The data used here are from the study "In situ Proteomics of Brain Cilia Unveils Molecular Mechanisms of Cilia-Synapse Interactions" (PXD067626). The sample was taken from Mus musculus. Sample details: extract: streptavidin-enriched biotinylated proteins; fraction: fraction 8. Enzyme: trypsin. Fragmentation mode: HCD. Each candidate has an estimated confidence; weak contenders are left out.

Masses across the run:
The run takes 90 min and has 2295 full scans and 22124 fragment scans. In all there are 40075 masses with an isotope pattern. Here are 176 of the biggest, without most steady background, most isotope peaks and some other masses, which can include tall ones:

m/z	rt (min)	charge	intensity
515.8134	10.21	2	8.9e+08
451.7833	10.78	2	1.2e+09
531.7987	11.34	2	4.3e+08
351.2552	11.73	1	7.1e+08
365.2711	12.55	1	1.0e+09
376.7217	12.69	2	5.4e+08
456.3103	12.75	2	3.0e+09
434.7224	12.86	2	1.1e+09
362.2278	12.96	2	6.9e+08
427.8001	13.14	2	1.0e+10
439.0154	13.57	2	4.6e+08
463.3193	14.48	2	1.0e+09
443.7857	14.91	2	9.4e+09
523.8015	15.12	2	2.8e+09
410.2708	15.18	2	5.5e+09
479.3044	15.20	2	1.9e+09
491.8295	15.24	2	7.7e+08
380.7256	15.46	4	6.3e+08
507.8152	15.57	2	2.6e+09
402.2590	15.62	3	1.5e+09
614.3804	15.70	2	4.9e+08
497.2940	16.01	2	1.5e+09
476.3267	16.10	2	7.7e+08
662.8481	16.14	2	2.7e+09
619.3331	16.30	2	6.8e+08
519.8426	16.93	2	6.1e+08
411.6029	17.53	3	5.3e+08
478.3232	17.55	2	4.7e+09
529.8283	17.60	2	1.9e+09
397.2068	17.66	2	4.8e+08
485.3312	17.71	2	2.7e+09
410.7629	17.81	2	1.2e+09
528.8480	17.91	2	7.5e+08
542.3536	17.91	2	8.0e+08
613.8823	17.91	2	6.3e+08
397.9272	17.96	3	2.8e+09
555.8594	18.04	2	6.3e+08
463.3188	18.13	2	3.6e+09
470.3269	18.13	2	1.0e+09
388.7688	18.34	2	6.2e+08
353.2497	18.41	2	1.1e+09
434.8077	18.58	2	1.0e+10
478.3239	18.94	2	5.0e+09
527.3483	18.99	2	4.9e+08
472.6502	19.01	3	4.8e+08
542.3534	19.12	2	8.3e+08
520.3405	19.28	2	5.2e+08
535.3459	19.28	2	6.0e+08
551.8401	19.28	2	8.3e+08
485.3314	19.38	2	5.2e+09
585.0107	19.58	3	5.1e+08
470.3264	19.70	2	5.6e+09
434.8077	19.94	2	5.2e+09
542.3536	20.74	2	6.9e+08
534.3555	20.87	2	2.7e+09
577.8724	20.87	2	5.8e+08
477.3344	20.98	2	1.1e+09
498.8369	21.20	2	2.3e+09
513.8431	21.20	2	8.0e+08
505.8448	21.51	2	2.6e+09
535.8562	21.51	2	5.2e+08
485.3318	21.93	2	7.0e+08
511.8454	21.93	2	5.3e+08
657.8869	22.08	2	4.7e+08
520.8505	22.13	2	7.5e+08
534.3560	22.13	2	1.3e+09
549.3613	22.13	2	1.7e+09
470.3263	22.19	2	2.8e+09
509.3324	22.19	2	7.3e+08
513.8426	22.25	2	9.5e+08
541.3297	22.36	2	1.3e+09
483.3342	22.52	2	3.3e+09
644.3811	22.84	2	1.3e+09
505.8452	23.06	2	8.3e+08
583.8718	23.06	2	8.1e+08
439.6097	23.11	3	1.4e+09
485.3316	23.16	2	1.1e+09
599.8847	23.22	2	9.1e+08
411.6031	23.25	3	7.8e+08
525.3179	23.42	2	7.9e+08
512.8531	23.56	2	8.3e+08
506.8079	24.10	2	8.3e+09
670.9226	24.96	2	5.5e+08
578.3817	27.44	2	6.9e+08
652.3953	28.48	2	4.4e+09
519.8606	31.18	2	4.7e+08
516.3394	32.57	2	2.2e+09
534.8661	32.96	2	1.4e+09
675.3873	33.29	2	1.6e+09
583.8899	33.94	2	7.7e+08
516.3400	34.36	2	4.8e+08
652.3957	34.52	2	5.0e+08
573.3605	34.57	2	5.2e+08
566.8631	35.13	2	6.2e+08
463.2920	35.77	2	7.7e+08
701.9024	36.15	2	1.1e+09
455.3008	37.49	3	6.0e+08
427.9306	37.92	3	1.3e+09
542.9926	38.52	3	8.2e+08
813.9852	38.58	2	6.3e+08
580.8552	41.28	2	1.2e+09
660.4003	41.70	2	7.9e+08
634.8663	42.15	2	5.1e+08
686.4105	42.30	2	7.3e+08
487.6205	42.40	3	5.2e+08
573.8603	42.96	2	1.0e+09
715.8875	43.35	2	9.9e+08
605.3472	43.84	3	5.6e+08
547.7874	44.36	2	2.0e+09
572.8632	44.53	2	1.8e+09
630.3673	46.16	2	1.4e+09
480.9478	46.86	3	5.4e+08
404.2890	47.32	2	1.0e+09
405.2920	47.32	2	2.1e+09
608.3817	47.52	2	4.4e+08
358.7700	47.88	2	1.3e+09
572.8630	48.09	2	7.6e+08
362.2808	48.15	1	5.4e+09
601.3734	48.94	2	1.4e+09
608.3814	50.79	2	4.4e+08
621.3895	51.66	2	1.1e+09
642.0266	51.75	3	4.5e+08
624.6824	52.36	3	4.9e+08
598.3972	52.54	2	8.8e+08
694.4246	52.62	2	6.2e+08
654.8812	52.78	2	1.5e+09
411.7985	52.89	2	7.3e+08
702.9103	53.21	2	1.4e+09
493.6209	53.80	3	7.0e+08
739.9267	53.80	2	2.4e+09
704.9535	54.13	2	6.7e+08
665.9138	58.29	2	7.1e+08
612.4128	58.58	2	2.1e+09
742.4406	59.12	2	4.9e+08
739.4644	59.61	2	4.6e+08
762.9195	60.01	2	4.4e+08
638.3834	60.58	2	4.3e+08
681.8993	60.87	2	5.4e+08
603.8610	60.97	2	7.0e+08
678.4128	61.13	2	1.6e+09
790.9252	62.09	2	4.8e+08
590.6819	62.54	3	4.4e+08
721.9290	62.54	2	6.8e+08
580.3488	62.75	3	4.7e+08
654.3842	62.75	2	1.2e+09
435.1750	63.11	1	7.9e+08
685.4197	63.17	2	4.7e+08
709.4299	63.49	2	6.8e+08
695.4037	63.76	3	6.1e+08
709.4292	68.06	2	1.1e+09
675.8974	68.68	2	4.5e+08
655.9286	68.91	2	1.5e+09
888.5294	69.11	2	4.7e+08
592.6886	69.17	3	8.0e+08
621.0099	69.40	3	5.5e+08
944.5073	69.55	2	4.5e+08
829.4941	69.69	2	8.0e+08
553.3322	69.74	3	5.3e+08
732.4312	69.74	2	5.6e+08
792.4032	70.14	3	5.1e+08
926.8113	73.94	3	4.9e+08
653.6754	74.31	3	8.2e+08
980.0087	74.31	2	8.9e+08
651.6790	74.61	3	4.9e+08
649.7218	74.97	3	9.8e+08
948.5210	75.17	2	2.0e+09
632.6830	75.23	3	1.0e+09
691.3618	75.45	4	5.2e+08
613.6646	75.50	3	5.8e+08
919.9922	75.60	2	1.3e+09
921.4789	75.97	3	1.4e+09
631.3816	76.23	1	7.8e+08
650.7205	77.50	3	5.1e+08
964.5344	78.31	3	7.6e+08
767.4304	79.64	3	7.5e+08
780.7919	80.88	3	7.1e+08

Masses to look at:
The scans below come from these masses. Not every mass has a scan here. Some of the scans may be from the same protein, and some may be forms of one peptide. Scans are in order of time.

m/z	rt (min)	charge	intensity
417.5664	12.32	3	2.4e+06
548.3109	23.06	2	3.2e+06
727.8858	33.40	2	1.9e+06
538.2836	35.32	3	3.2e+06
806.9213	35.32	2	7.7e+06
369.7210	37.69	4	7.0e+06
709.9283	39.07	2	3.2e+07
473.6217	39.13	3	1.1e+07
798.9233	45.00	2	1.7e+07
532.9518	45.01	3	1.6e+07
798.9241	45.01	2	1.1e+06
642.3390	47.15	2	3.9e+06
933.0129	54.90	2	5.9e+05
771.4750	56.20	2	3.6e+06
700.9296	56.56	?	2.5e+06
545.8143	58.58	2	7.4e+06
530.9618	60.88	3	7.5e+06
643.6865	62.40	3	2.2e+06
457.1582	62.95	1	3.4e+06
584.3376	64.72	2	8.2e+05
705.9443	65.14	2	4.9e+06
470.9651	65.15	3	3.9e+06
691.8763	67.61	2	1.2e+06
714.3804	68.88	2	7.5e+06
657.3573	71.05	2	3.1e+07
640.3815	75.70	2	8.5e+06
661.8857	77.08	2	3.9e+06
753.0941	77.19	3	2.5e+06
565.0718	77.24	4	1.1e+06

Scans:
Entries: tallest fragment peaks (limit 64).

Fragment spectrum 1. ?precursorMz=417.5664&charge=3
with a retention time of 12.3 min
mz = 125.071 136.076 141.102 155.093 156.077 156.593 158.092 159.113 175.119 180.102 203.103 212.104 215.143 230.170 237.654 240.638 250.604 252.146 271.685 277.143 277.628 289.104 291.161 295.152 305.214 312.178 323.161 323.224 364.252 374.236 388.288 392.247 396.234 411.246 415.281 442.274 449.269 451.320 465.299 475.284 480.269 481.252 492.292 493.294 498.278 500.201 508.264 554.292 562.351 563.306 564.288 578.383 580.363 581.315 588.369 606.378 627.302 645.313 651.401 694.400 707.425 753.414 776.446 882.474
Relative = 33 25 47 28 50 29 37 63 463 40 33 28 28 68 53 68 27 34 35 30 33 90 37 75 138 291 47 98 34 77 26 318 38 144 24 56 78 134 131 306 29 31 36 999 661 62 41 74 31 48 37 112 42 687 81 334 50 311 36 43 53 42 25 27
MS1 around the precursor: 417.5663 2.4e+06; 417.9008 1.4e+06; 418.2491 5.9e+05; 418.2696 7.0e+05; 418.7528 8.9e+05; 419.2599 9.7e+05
Best match: (+304.21)-STIM(+15.99)SVHR
Confidence in the match: 99%
Other contenders: n/a
Assignments:
ion	m/z
y1	175.12
y2	312.18
y2^2+	156.59
y3	411.25
y4	498.28
y5	645.31
y5^2+	323.16
b1	392.25
b2	493.29
b3	606.38
b4	753.41
y1-NH3	158.09
y2-NH3	295.15
y4-H2O	480.27
y4-NH3	481.25
y4-H2O^2+	240.64
y5-CH4SO	581.32
y5-H2O	627.30
y5-CH4SO^2+	291.16
y6-CH4SO	694.40
b2-H2O	475.28
b3-H2O	588.37
b5-CH4SO	776.45
a1	364.25
a2	465.30
a3	578.38
prec-CH4SO^3+	396.23
tag ion	305.21

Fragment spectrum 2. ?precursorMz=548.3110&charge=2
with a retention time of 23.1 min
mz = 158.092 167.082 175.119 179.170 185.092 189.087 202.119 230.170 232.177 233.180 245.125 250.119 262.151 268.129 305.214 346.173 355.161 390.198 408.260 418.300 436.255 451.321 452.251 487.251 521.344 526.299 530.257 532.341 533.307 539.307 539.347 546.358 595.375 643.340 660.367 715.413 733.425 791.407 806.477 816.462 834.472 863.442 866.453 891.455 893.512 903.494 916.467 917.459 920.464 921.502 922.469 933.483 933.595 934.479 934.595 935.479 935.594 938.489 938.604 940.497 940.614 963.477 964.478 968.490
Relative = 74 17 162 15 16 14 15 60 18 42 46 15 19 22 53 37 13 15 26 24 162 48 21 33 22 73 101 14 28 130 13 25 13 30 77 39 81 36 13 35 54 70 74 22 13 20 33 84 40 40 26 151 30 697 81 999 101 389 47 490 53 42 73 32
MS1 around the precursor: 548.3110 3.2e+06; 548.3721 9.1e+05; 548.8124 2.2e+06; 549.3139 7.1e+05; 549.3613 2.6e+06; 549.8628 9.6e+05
Best match: (+304.21)-MLPSTSR
Confidence in the match: 85%
Other contenders: other (prob. 15%)
Assignments:
ion	m/z
y1	175.12
y2	262.15
y6	660.37
b1	436.26
b4	733.43
b5	834.47
b6	921.50
y1-NH3	158.09
y2-NH3	245.13
y3-NH3	346.17
y5-NH3	530.26
y6-NH3	643.34
b4-H2O	715.41
b5-H2O	816.46
b6-H2O	903.49
a1	408.26
a2	521.34
a5	806.48
a6	893.51
prec-H2O^2+	539.31
tag ion	305.21

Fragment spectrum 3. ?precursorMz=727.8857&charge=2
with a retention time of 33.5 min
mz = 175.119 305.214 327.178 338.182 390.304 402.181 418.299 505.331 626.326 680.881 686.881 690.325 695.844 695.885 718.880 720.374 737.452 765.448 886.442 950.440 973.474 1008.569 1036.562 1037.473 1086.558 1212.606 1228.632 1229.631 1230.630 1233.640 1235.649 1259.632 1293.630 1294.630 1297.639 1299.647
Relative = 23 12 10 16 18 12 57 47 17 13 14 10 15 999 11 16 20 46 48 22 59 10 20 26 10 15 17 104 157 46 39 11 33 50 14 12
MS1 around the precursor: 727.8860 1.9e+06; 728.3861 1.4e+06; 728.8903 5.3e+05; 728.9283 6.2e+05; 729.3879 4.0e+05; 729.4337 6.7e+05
Best match: (+304.21)-LSPYPSSPM(+15.99)R
Confidence in the match: 90%
Other contenders: n/a
Assignments:
ion	m/z
y1	175.12
y6	690.33
y8	950.44
y9	1037.47
b1	418.30
b2	505.33
b4	765.45
b7	1036.56
y3-NH3	402.18
y6-CH4SO	626.33
y8-CH4SO	886.44
y9-CH4SO	973.47
a1	390.30
a4	737.45
a7	1008.57
prec-CH4SO^2+	695.89
prec-H2O^2+	718.88
tag ion	305.21

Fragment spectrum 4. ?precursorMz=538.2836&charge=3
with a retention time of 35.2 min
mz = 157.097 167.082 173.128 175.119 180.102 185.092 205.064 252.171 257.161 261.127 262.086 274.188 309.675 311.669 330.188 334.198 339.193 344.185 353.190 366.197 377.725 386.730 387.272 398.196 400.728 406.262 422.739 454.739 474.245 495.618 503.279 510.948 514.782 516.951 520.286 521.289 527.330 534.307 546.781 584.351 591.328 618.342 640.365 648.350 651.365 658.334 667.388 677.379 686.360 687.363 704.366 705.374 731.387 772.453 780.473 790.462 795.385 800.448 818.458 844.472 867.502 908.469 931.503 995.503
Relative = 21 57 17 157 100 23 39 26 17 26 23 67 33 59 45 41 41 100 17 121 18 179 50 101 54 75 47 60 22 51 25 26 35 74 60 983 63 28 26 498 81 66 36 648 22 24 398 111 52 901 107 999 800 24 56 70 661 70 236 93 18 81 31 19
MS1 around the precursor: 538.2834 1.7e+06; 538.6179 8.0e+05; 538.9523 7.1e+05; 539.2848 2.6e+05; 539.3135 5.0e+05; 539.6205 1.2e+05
Best match: (+304.21)-TDPSIM(+15.99)GGM(+15.99)IVR
Confidence in the match: 99%
Other contenders: n/a
Assignments:
ion	m/z
y1	175.12
y2	274.19
y3	387.27
y4	534.31
y5	591.33
y6	648.35
y7	795.39
y7^2+	398.20
y8	908.47
y8^2+	454.74
y9	995.50
y10^2+	546.78
b1	406.26
b2	521.29
b3	618.34
b4	705.37
b5	818.46
y2-NH3	257.16
y5-CH4SO	527.33
y6-CH4SO	584.35
y7-CH4SO	731.39
y7-CH4SO^2+	366.20
y8-CH4SO	844.47
y8-CH4SO^2+	422.74
y9-CH4SO	931.50
y10-CH4SO^2+	514.78
b2-H2O	503.28
b4-H2O	687.36
b5-H2O	800.45
a4	677.38
a5	790.46
prec-CH4SO^3+	516.95
internal PS-CO	157.10
internal PS-H2O	167.08
internal PS	185.09
internal M(+15.99)G	205.06
internal IM(+15.99)	261.13
internal M(+15.99)GG	262.09

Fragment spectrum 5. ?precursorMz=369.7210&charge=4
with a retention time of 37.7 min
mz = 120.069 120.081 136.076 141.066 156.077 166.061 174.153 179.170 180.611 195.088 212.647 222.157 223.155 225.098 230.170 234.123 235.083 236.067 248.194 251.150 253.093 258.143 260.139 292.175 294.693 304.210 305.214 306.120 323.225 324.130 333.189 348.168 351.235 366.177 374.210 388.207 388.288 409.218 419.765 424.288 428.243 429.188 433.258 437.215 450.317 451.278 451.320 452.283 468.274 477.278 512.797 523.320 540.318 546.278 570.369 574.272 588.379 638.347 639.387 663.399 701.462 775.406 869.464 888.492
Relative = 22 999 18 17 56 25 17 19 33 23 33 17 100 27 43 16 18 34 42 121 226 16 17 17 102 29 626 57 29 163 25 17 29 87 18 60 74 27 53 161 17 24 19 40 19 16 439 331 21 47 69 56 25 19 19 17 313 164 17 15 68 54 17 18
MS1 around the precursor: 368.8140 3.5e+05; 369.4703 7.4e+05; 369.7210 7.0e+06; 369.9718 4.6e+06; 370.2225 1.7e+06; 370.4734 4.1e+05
Best match: (+304.21)-FADHLHK(+304.21)
Confidence in the match: 99%
Other contenders: n/a
Assignments:
ion	m/z
y1	451.32
y2	588.38
y2^2+	294.69
y3	701.46
y3^2+	351.24
y4^2+	419.77
y5^2+	477.28
y6^2+	512.80
b1	452.28
b2	523.32
b3	638.35
b4	775.41
b4^2+	388.21
b5	888.49
y2-H2O	570.37
y5-H2O^2+	468.27
a1	424.29
internal HL-CO	223.16
internal DH-CO	225.10
internal HL	251.15
internal DH	253.09
internal ADH	324.13
internal DHL	366.18
internal ADHL	437.22
imm F	120.08
tag ion	305.21

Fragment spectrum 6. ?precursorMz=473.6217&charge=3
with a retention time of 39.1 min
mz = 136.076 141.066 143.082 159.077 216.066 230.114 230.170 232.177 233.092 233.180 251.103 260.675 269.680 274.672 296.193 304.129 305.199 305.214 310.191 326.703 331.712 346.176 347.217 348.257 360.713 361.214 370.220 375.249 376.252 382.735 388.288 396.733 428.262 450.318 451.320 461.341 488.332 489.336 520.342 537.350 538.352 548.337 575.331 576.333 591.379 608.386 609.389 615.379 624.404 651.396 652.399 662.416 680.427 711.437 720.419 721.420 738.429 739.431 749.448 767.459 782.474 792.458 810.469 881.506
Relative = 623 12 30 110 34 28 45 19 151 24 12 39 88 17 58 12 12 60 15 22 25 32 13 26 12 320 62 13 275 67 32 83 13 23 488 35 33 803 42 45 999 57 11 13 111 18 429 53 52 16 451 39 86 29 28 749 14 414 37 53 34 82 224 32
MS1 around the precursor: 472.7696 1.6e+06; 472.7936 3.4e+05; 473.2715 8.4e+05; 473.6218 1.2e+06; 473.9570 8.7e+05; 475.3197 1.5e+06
Best match: (+304.21)-ALYSAASK(+304.21)
Confidence in the match: 99%
Other contenders: n/a
Assignments:
ion	m/z
y1	451.32
y2	538.35
y2^2+	269.68
y3	609.39
y3^2+	305.20
y4	680.43
y5	767.46
b1	376.25
b2	489.34
b3	652.40
b4	739.43
b5	810.47
b6	881.51
y2-H2O	520.34
y2-H2O^2+	260.68
y3-H2O	591.38
y3-H2O^2+	296.19
y4-H2O	662.42
y4-H2O^2+	331.71
y5-H2O	749.45
b4-H2O	721.42
b5-H2O	792.46
a1	348.26
a2	461.34
a3	624.40
a4	711.44
a5	782.47
internal SA-H2O	141.07
internal AA	143.08
internal SA	159.08
internal SAA	230.11
internal YS-H2O	233.09
internal YS	251.10
imm Y	136.08
tag ion	305.21

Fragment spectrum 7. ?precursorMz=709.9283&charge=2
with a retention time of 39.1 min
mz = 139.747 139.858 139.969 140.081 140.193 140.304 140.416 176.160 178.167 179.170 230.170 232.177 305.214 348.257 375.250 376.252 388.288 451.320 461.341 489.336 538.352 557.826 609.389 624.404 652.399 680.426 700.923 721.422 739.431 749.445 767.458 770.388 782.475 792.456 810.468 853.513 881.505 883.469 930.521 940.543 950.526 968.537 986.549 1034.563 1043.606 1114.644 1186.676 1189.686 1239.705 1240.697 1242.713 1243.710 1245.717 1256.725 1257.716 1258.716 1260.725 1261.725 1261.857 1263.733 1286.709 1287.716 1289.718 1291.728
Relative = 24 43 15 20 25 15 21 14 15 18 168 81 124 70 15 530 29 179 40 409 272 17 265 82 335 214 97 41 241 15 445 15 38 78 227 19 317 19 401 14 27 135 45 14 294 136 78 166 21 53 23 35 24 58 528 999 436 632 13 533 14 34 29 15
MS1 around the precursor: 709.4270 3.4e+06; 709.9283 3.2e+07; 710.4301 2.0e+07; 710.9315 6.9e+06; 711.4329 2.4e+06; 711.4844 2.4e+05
The same neutral mass as scan 6, at another charge and at about the same time. The peaks in common include scan 6's b4, b5, b6, y1, y2, y3, y4 and y5.
Best match: (+304.21)-ALYSAASK(+304.21)
Confidence in the match: 99%
Other contenders: n/a
Assignments:
ion	m/z
y1	451.32
y2	538.35
y3	609.39
y4	680.43
y5	767.46
y6	930.52
y7	1043.61
b1	376.25
b2	489.34
b3	652.40
b4	739.43
b5	810.47
b6	881.51
b7	968.54
y5-H2O	749.45
b4-H2O	721.42
b5-H2O	792.46
b7-H2O	950.53
a1	348.26
a2	461.34
a3	624.40
a5	782.48
a6	853.51
a7	940.54
prec-H2O^2+	700.92
tag ion	305.21

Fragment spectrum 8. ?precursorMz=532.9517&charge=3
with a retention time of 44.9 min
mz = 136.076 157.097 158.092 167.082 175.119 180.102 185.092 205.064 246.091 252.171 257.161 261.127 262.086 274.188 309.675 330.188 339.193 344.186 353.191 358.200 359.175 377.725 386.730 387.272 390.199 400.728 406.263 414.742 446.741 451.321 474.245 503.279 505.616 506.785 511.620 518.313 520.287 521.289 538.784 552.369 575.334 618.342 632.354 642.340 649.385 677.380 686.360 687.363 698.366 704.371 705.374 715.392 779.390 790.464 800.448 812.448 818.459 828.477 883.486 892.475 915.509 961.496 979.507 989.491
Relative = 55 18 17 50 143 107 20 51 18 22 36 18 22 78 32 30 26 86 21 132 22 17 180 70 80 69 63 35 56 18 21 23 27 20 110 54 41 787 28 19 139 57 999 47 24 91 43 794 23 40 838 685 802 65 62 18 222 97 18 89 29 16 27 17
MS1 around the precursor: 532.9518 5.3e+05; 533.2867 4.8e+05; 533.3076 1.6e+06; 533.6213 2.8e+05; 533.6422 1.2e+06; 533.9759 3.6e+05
Relative to scan 4, this peptide measures about 16.00 Da lighter. Shared peaks include scan 4's b1, b2, b3, b4, b5, y1, y2 and y3. Moved by the same mass, divided by the ion's charge: scan 4's y4 to 518.31, y5 to 575.33, y6 to 632.35, y7 to 779.39, y7^2+ to 390.20.
Best match: (+304.21)-TDPSIM(+15.99)GGMIVR
Confidence in the match: 99%
Other contenders: n/a
Assignments:
ion	m/z
y1	175.12
y2	274.19
y3	387.27
y4	518.31
y5	575.33
y6	632.35
y7	779.39
y7^2+	390.20
y8	892.48
y8^2+	446.74
y9	979.51
y10^2+	538.78
b1	406.26
b2	521.29
b3	618.34
b4	705.37
b5	818.46
y1-NH3	158.09
y2-NH3	257.16
y7-CH4SO	715.39
y7-CH4SO^2+	358.20
y8-CH4SO	828.48
y8-CH4SO^2+	414.74
y9-CH4SO	915.51
y9-H2O	961.50
y10-CH4SO^2+	506.79
b2-H2O	503.28
b4-H2O	687.36
b5-H2O	800.45
a4	677.38
a5	790.46
prec-CH4SO^3+	511.62
internal PS-CO	157.10
internal PS-H2O	167.08
internal PS	185.09
internal M(+15.99)G	205.06
internal GGM	246.09
internal IM(+15.99)	261.13
internal M(+15.99)GG	262.09
internal GGMI	359.18

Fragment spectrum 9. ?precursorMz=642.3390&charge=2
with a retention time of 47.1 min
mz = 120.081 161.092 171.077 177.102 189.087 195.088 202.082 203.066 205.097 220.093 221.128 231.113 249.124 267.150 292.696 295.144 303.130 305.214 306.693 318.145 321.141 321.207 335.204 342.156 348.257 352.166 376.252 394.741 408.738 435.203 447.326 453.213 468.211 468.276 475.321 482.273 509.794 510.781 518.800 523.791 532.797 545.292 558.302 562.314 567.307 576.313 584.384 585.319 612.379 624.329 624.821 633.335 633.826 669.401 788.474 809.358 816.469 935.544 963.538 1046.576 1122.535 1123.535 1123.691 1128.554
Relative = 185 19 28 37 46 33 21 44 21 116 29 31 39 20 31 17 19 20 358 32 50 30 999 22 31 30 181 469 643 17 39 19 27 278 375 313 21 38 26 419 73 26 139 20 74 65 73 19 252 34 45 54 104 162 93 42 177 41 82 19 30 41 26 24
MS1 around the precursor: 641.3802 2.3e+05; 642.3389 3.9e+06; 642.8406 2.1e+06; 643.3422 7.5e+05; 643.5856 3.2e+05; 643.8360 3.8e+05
Best match: (+304.21)-AVHGFFTSN
Confidence in the match: 99%
Other contenders: n/a
Assignments:
ion	m/z
y2	220.09
y3	321.14
y4	468.21
y7	809.36
b1	376.25
b2	475.32
b3	612.38
b4	669.40
b4^2+	335.20
b5	816.47
b5^2+	408.74
b6	963.54
b6^2+	482.27
b7^2+	532.80
b8^2+	576.31
y2-H2O	202.08
y2-NH3	203.07
y3-H2O	303.13
b7-H2O	1046.58
b7-H2O^2+	523.79
b8-H2O^2+	567.31
a1	348.26
a2	447.33
a3	584.38
a5	788.47
a6	935.54
prec-H2O^2+	633.34
prec-NH3^2+	633.83
internal TS-CO	161.09
internal TS-H2O	171.08
internal GF-CO	177.10
internal TS	189.09
internal HG	195.09
internal GF	205.10
internal FT-CO	221.13
internal FT-H2O	231.11
internal FT	249.12
internal FF-CO	267.15
internal FF	295.14
internal HGF	342.16
internal GFF	352.17
internal GFFT	453.21
imm F	120.08
tag ion	305.21

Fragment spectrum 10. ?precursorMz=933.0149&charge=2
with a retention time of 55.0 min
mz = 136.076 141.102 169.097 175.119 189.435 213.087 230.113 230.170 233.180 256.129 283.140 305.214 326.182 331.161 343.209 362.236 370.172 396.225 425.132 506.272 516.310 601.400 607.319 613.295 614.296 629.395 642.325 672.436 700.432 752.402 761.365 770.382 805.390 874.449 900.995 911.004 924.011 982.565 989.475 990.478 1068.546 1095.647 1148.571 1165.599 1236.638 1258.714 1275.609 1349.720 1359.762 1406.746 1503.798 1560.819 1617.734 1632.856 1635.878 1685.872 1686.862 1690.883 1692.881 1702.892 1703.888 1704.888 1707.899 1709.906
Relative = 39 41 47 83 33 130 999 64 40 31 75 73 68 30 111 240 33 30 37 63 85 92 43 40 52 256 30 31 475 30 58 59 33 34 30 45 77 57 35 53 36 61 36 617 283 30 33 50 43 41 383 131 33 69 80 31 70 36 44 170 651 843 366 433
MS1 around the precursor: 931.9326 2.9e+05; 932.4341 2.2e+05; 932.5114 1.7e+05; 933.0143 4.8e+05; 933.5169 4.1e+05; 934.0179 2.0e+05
Best match: (+304.21)-GPGLAPGQIYTYPAR
Confidence in the match: 50%
Other contenders: (+304.21)-GPGLAPGQLYTYPAR (prob. 50%)
Assignments (top candidate):
ion	m/z
y1	175.12
y3	343.21
y4	506.27
y5	607.32
y6	770.38
y9	1068.55
y10	1165.60
y11	1236.64
y12	1349.72
y13	1406.75
y14	1503.80
y14^2+	752.40
b1	362.24
b3	516.31
b4	629.40
b5	700.43
b8	982.57
b9	1095.65
b10	1258.71
b11	1359.76
y3-NH3	326.18
y10-NH3	1148.57
a4	601.40
a5	672.44
prec-H2O^2+	924.01
internal PGQ	283.14
internal PGQI	396.23
imm Y	136.08
tag ion	305.21

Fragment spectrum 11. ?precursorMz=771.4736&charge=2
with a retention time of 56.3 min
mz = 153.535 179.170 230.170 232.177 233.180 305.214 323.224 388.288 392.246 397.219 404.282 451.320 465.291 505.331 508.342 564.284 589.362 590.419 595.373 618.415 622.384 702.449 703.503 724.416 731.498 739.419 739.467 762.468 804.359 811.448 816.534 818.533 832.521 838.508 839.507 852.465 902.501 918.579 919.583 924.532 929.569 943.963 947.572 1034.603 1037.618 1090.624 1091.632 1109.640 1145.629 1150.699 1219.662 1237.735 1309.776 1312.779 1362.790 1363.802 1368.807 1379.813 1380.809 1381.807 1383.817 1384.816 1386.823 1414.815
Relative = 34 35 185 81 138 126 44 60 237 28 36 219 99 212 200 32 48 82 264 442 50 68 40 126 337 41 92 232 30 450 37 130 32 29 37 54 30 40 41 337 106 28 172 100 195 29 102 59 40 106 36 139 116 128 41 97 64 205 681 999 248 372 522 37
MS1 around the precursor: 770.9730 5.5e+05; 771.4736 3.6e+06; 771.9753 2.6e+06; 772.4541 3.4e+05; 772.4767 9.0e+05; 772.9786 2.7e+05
Best match: (+304.21)-SLLLSESGK(+304.21)
Confidence in the match: 99%
Other contenders: n/a
Assignments:
ion	m/z
y1	451.32
y2	508.34
y3	595.37
y4	724.42
y5	811.45
y6	924.53
y7	1037.62
y8	1150.70
b1	392.25
b2	505.33
b3	618.42
b4	731.50
b5	818.53
b6	947.57
b7	1034.60
b8	1091.63
y5-H2O^2+	397.22
b6-H2O	929.57
a3	590.42
a4	703.50
a6	919.58
prec-H2O^2+	762.47
tag ion	305.21

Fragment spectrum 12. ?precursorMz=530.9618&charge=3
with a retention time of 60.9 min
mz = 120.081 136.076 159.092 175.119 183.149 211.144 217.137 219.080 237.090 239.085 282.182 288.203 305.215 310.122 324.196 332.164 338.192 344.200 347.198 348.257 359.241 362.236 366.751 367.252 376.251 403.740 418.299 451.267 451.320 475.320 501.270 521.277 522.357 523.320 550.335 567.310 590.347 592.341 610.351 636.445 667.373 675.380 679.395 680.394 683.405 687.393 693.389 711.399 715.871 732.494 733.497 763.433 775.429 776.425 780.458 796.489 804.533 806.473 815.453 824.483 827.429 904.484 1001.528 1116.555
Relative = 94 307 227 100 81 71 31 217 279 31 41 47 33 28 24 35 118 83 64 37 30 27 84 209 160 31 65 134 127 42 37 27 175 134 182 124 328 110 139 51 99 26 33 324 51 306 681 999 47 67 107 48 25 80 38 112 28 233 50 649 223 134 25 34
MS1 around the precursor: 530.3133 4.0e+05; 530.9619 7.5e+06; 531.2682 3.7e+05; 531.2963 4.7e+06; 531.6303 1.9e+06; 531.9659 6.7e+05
Best match: (+304.21)-GIDWQHVYLR
Confidence in the match: 99%
Other contenders: n/a
Assignments:
ion	m/z
y1	175.12
y2	288.20
y3	451.27
y4	550.34
y5	687.39
y5^2+	344.20
y6	815.45
y7	1001.53
y7^2+	501.27
y8	1116.56
b1	362.24
b2	475.32
b3	590.35
b4	776.43
b5	904.48
b6^2+	521.28
imm Y	136.08
imm W	159.09
tag ion	305.22

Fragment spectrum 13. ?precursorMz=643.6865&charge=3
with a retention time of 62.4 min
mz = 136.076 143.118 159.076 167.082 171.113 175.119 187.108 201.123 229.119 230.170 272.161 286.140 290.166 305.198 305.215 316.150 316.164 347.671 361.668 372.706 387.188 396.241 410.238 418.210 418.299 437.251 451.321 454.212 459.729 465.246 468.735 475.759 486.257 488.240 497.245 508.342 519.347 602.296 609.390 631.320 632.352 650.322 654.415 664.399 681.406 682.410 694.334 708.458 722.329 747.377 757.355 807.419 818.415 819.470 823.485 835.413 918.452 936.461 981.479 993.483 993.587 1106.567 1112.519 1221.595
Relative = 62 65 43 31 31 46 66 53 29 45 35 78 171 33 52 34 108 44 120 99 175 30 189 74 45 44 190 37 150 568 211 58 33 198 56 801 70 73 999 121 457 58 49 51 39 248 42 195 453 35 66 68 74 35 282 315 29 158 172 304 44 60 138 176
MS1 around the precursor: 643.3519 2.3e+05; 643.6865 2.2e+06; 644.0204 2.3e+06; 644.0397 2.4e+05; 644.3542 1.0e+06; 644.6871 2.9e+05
Best match: (+304.21)-C(+57.02)PC(+57.02)LTGLDVTGK(+304.21)
Confidence in the match: 99%
Other contenders: n/a
Assignments:
ion	m/z
y1	451.32
y2	508.34
y3	609.39
y3^2+	305.20
y4	708.46
y5	823.49
y7	993.59
b1	465.25
b3	722.33
b4	835.41
b5	936.46
b6	993.48
b7	1106.57
b8	1221.60
b5-H2O	918.45
a1	437.25
a3	694.33
a4	807.42
internal GL-CO	143.12
internal TG	159.08
internal GL	171.11
internal VT	201.12
internal LD	229.12
internal LTG	272.16
internal GLD	286.14
internal DVT	316.15
internal TGLD	387.19
tag ion	305.22

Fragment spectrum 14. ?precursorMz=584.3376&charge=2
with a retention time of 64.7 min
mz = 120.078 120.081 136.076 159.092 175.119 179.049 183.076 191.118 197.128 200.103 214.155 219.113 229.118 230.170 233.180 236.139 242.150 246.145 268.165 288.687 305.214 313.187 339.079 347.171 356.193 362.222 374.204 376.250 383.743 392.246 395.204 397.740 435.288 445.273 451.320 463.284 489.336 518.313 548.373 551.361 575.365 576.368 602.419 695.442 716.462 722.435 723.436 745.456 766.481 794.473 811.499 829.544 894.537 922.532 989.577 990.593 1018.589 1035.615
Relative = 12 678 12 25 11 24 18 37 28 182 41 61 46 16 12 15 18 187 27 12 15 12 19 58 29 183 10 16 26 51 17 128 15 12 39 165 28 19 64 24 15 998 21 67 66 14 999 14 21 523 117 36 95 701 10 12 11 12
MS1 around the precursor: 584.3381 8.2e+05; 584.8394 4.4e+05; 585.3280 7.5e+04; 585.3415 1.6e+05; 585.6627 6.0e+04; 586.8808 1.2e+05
Best match: (+304.21)-SALFAQLN
Confidence in the match: 50%
Other contenders: (+304.21)-SALFAQIN (prob. 50%)
Assignments (top candidate):
ion	m/z
y2	246.15
y3	374.20
b1	392.25
b2	463.28
b3	576.37
b4	723.44
b5	794.47
b6	922.53
b7	1035.62
y2-NH3	229.12
y3-H2O	356.19
b2-H2O	445.27
b7-NH3	1018.59
a2	435.29
a3	548.37
a4	695.44
a5	766.48
a6	894.54
internal FA-CO	191.12
internal AQ	200.10
internal QL-CO	214.16
internal FA	219.11
internal QL	242.15
internal AQL	313.19
internal FAQ	347.17
imm F	120.08
tag ion	305.21

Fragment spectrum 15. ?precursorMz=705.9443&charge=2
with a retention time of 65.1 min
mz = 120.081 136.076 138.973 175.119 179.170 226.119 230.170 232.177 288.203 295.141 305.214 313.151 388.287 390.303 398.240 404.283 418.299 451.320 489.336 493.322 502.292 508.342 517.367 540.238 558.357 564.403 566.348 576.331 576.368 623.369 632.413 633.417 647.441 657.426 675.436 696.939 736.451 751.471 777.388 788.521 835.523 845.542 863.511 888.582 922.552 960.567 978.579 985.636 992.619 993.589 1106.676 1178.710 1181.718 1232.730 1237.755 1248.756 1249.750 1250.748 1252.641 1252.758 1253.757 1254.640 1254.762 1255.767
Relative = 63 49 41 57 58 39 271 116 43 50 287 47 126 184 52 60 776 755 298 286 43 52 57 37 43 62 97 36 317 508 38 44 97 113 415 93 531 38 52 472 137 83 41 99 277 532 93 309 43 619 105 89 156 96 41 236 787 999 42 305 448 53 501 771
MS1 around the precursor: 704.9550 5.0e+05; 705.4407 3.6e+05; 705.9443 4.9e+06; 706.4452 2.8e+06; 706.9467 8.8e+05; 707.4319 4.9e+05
Best match: (+304.21)-IASVLGDK(+304.21)
Confidence in the match: 99%
Other contenders: n/a
Assignments:
ion	m/z
y1	451.32
y2	566.35
y3	623.37
y4	736.45
y5	835.52
y6	922.55
y7	993.59
b1	418.30
b2	489.34
b3	576.37
b4	675.44
b5	788.52
b6	845.54
b7	960.57
b3-H2O	558.36
b4-H2O	657.43
a1	390.30
a4	647.44
prec-H2O^2+	696.94
tag ion	305.21

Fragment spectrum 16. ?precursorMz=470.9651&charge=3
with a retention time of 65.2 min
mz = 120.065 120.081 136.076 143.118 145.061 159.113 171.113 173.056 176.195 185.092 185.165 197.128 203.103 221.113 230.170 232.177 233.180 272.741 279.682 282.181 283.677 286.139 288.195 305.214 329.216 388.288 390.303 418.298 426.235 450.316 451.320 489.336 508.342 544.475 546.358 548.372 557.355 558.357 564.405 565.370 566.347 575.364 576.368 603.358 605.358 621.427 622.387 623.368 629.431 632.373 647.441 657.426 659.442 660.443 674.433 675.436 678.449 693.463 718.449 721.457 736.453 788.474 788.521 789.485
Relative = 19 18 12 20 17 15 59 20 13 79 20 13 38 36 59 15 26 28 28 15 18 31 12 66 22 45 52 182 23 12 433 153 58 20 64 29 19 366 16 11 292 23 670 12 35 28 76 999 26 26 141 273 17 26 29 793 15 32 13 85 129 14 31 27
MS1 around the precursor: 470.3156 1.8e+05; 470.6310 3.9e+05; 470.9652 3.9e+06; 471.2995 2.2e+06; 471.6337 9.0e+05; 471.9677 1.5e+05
The same neutral mass as scan 15, in a different charge state and at about the same time. Shared peaks include that scan's b2, b3, b4, b5, y1, y2, y3 and y4.
Best match: (+304.21)-IASVLGDK(+304.21)
Confidence in the match: 99%
Other contenders: n/a
Assignments:
ion	m/z
y1	451.32
y2	566.35
y2^2+	283.68
y3	623.37
y4	736.45
b1	418.30
b2	489.34
b3	576.37
b4	675.44
b5	788.52
y3-H2O	605.36
y4-H2O	718.45
b3-H2O	558.36
b4-H2O	657.43
a1	390.30
a3	548.37
a4	647.44
internal LG-CO	143.12
internal GD-CO	145.06
internal LG	171.11
internal GD	173.06
internal LGD	286.14
tag ion	305.21

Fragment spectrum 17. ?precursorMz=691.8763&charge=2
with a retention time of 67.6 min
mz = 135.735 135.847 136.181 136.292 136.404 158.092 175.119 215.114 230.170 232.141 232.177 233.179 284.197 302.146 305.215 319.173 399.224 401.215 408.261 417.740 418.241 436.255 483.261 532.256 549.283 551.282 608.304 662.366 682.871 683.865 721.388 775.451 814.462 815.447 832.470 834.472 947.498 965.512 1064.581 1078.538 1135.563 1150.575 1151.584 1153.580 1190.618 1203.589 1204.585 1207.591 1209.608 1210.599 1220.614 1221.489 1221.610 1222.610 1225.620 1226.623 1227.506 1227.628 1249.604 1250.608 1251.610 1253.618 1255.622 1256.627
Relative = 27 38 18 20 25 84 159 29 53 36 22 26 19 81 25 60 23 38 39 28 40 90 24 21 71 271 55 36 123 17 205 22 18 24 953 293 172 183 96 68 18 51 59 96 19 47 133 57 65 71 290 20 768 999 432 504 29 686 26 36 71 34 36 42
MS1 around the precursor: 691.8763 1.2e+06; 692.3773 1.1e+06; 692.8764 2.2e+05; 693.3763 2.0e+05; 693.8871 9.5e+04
Best match: (+304.21)-MDGLLMVSGR
Confidence in the match: 99%
Other contenders: n/a
Assignments:
ion	m/z
y1	175.12
y2	232.14
y3	319.17
y4	418.24
y5	549.28
y6	662.37
y7	775.45
y8	832.47
y9	947.50
b1	436.26
b2	551.28
b3	608.30
b4	721.39
b5	834.47
b6	965.51
b7	1064.58
y1-NH3	158.09
y2-NH3	215.11
y3-NH3	302.15
y4-NH3	401.22
y5-NH3	532.26
y8-H2O	814.46
y8-NH3	815.45
b9-H2O	1190.62
a1	408.26
prec-H2O^2+	682.87
internal GLL	284.20
internal DGLL	399.22
tag ion	305.22

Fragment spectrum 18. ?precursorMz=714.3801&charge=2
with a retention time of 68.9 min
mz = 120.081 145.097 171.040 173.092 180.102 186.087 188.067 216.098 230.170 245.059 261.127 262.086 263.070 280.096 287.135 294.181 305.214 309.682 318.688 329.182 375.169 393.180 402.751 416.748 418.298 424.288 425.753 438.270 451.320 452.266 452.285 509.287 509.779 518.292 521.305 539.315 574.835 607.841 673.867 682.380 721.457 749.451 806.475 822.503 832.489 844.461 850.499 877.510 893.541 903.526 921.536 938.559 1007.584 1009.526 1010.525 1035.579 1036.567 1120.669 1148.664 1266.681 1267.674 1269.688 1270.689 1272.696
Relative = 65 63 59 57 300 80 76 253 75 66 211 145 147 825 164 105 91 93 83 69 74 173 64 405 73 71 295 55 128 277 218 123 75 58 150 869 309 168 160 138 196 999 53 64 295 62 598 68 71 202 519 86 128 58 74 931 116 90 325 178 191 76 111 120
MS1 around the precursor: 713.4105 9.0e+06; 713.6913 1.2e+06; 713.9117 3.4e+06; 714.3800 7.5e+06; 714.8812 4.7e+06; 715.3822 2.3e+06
Best match: (+304.21)-FSPLTANLM(+15.99)N
Confidence in the match: 99%
Other contenders: n/a
Assignments:
ion	m/z
y2	280.10
y3	393.18
b1	452.29
b2	539.32
b4	749.45
b5	850.50
b6	921.54
b7	1035.58
b8	1148.66
y2-CH4SO	216.10
y2-H2O	262.09
y2-NH3	263.07
y3-CH4SO	329.18
y3-H2O	375.17
b2-H2O	521.31
b5-H2O	832.49
b6-H2O	903.53
a1	424.29
a4	721.46
a5	822.50
a6	893.54
a7	1007.58
a8	1120.67
prec-CH4SO^2+	682.38
internal TA-CO	145.10
internal TA	173.09
internal AN	186.09
internal LM(+15.99)	261.13
internal TAN	287.14
imm F	120.08
tag ion	305.21

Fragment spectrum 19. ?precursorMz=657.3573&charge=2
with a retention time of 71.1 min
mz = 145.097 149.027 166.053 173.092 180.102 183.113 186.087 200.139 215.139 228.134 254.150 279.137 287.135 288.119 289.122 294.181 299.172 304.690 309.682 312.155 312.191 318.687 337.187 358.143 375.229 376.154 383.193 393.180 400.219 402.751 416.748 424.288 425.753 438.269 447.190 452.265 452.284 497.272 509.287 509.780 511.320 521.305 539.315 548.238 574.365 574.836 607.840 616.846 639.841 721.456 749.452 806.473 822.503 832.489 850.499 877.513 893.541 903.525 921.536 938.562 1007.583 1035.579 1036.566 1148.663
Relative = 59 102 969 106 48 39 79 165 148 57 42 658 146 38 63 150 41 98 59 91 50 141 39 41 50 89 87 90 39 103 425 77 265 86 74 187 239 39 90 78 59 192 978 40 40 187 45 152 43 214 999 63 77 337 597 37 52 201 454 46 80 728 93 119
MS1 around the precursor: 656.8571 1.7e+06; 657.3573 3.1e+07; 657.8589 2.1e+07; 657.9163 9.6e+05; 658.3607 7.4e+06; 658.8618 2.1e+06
Against scan 18, this peptide measures about 114.05 Da lighter. The peaks in common include scan 18's b1, b2, b4, b5, b6, b7 and b8. Moved by the same mass: scan 18's y2 to 166.05 (y1 here), y3 to 279.14 (y2 here).
Best match: (+304.21)-FSPLTANLM(+15.99)
Confidence in the match: 99%
Other contenders: n/a
Assignments:
ion	m/z
y1	166.05
y2	279.14
y3	393.18
b1	452.28
b2	539.32
b4	749.45
b5	850.50
b6	921.54
b7	1035.58
b8	1148.66
y2-CH4SO	215.14
y3-NH3	376.15
y4-CH4SO	400.22
y4-NH3	447.19
y5-NH3	548.24
b2-H2O	521.31
b5-H2O	832.49
b6-H2O	903.53
a1	424.29
a2	511.32
a4	721.46
a5	822.50
a6	893.54
a7	1007.58
internal TA-CO	145.10
internal TA	173.09
internal AN	186.09
internal NL-CO	200.14
internal NL	228.13
internal TAN	287.14
internal PLT-H2O	294.18
internal ANL	299.17
internal PLT	312.19
internal PLTAN	497.27

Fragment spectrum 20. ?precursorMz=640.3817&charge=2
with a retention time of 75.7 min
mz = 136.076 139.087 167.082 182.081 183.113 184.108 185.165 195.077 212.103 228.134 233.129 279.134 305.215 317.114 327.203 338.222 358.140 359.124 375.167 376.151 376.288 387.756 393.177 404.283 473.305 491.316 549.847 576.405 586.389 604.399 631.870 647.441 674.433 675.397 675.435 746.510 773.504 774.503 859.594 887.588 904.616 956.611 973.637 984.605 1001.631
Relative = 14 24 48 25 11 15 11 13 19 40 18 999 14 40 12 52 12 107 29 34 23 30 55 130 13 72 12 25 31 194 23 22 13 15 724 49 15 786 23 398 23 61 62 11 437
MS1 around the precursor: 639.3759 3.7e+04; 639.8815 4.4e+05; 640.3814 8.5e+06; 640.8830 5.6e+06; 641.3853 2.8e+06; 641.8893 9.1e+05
Best match: (+304.21)-VSLAVLNPY
Confidence in the match: 99%
Other contenders: n/a
Assignments:
ion	m/z
y1	182.08
y2	279.13
y3	393.18
b1	404.28
b2	491.32
b3	604.40
b4	675.44
b5	774.50
b6	887.59
b7	1001.63
y3-H2O	375.17
y3-NH3	376.15
b2-H2O	473.31
b3-H2O	586.39
b7-NH3	984.61
a1	376.29
a3	576.41
a4	647.44
a5	746.51
a6	859.59
a7	973.64
prec-NH3^2+	631.87
internal NP-CO	184.11
internal NP	212.10
internal LN	228.13
internal VLN	327.20
imm Y	136.08
tag ion	305.22

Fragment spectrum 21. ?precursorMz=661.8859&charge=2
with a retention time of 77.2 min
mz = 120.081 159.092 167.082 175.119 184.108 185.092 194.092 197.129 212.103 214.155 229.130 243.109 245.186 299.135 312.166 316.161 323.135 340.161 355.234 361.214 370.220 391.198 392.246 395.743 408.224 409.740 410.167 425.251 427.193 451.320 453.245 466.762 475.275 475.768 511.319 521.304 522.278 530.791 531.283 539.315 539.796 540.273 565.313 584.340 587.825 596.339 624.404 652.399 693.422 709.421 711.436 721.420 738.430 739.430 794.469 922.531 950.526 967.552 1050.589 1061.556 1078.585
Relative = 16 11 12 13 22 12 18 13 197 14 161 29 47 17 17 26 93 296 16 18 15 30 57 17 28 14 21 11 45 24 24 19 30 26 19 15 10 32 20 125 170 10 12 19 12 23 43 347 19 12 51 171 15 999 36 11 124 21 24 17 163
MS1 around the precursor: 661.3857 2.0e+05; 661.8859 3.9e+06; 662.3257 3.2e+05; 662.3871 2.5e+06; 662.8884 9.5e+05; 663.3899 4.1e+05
Best match: (+304.21)-SFLSPNQIL
Confidence in the match: 99%
Other contenders: n/a
Assignments:
ion	m/z
y2	245.19
y5	584.34
b1	392.25
b2	539.32
b3	652.40
b4	739.43
b6	950.53
b7	1078.59
y3-H2O	355.23
b2-H2O	521.30
b4-H2O	721.42
b7-NH3	1061.56
a2	511.32
a3	624.40
a4	711.44
a6	922.53
a7	1050.59
internal SP-H2O	167.08
internal PN-CO	184.11
internal SP	185.09
internal PN	212.10
internal NQ	243.11
internal SPN	299.14
internal PNQ	340.16
internal SPNQ	427.19
internal PNQI	453.25
imm F	120.08

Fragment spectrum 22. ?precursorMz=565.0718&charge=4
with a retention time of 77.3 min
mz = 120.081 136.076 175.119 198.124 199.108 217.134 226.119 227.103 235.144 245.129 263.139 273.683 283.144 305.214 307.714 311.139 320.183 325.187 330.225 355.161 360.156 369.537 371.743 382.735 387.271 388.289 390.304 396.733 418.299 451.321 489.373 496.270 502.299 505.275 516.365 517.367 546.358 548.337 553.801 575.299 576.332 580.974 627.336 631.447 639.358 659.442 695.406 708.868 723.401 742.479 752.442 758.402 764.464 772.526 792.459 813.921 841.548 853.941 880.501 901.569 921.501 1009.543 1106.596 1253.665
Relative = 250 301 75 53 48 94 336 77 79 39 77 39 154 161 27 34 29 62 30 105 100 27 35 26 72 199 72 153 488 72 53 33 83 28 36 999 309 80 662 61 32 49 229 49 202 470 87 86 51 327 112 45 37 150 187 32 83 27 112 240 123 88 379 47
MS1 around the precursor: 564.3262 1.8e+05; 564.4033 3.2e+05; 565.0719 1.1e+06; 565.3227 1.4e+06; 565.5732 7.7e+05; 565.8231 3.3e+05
Best match: (+304.21)-LVPQVYFPEQIHDVIR
Confidence in the match: 99%
Other contenders: n/a
Assignments:
ion	m/z
y1	175.12
y3	387.27
y4	502.30
y5	639.36
y5^2+	320.18
y6	752.44
y7	880.50
y8	1009.54
y8^2+	505.28
y9	1106.60
y9^2+	553.80
y9^3+	369.54
y10	1253.67
y10^2+	627.34
y11^2+	708.87
y12^2+	758.40
y14^3+	580.97
b1	418.30
b2	517.37
b4	742.48
b5	841.55
y8-H2O^2+	496.27
y13-NH3^2+	813.92
a1	390.30
a2	489.37
internal PQ-CO	198.12
internal PE-CO	199.11
internal FP-CO	217.13
internal PQ	226.12
internal PE	227.10
internal VY-CO	235.14
internal FP	245.13
internal VY	263.14
internal YF-CO	283.14
internal YF	311.14
internal VPQ	325.19
internal PEQ	355.16
imm F	120.08
imm Y	136.08
tag ion	305.21

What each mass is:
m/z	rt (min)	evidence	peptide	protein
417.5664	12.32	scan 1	(+304.21)-STIM(+15.99)SVHR	Atp5po
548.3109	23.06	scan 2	(+304.21)-MLPSTSR	Psmd3
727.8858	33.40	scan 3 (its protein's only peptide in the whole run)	(+304.21)-LSPYPSSPM(+15.99)R	Wdr47 (rests on one peptide)
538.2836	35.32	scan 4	(+304.21)-TDPSIM(+15.99)GGM(+15.99)IVR	Atp5po
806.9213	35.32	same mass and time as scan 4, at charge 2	(+304.21)-TDPSIM(+15.99)GGM(+15.99)IVR	Atp5po
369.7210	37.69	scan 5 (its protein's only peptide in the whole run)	(+304.21)-FADHLHK(+304.21)	Cux1 (rests on one peptide)
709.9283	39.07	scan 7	(+304.21)-ALYSAASK(+304.21)	Atp5po
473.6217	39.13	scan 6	(+304.21)-ALYSAASK(+304.21)	Atp5po
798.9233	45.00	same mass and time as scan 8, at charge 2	(+304.21)-TDPSIM(+15.99)GGMIVR	Atp5po
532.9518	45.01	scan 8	(+304.21)-TDPSIM(+15.99)GGMIVR	Atp5po
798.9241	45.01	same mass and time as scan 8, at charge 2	(+304.21)-TDPSIM(+15.99)GGMIVR	Atp5po
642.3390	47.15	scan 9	(+304.21)-AVHGFFTSN	Psmd3
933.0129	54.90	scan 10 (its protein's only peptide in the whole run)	(+304.21)-GPGLAPGQIYTYPAR (I or L uncertain)	Dpf1 (or a close relative) (rests on one peptide)
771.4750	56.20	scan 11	(+304.21)-SLLLSESGK(+304.21)	Dip2b
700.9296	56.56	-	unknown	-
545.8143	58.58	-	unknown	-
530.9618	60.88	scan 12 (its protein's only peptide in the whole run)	(+304.21)-GIDWQHVYLR	Grk3 (rests on one peptide)
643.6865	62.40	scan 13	(+304.21)-C(+57.02)PC(+57.02)LTGLDVTGK(+304.21)	Dip2b
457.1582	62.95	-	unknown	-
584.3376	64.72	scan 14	(+304.21)-SALFAQLN (I or L uncertain)	Cap1 (or a close relative)
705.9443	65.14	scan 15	(+304.21)-IASVLGDK(+304.21)	Dip2b
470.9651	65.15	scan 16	(+304.21)-IASVLGDK(+304.21)	Dip2b
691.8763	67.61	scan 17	(+304.21)-MDGLLMVSGR	Dip2b
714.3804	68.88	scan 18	(+304.21)-FSPLTANLM(+15.99)N	Atp5po
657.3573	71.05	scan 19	(+304.21)-FSPLTANLM(+15.99)	Atp5po
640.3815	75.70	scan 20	(+304.21)-VSLAVLNPY	Atp5po
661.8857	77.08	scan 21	(+304.21)-SFLSPNQIL	Atp5po
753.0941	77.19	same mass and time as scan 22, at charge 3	(+304.21)-LVPQVYFPEQIHDVIR	Nceh1
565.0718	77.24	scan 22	(+304.21)-LVPQVYFPEQIHDVIR	Nceh1

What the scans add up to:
- Scans 1, 4, 6, 7, 8, 18, 19, 20 and 21: 7 peptides of ATP synthase peripheral stalk subunit OSCP, mitochondrial (Atp5po, Q9DB20). These scans cover residues 44-51, 74-82, 101-110, 129-136, 163-171 and 177-188 of its 213 residues.
- Scans 2 and 9: 2 peptides of 26S proteasome non-ATPase regulatory subunit 3 (Psmd3, P14685). These scans cover residues 96-102 and 112-120 of its 530 residues.
- Scans 11, 13, 15, 16 and 17: 4 peptides of Disco-interacting protein 2 homolog B (Dip2b, Q3UH60). These scans cover residues 351-362, 810-819, 1031-1038 and 1357-1365 of its 1574 residues.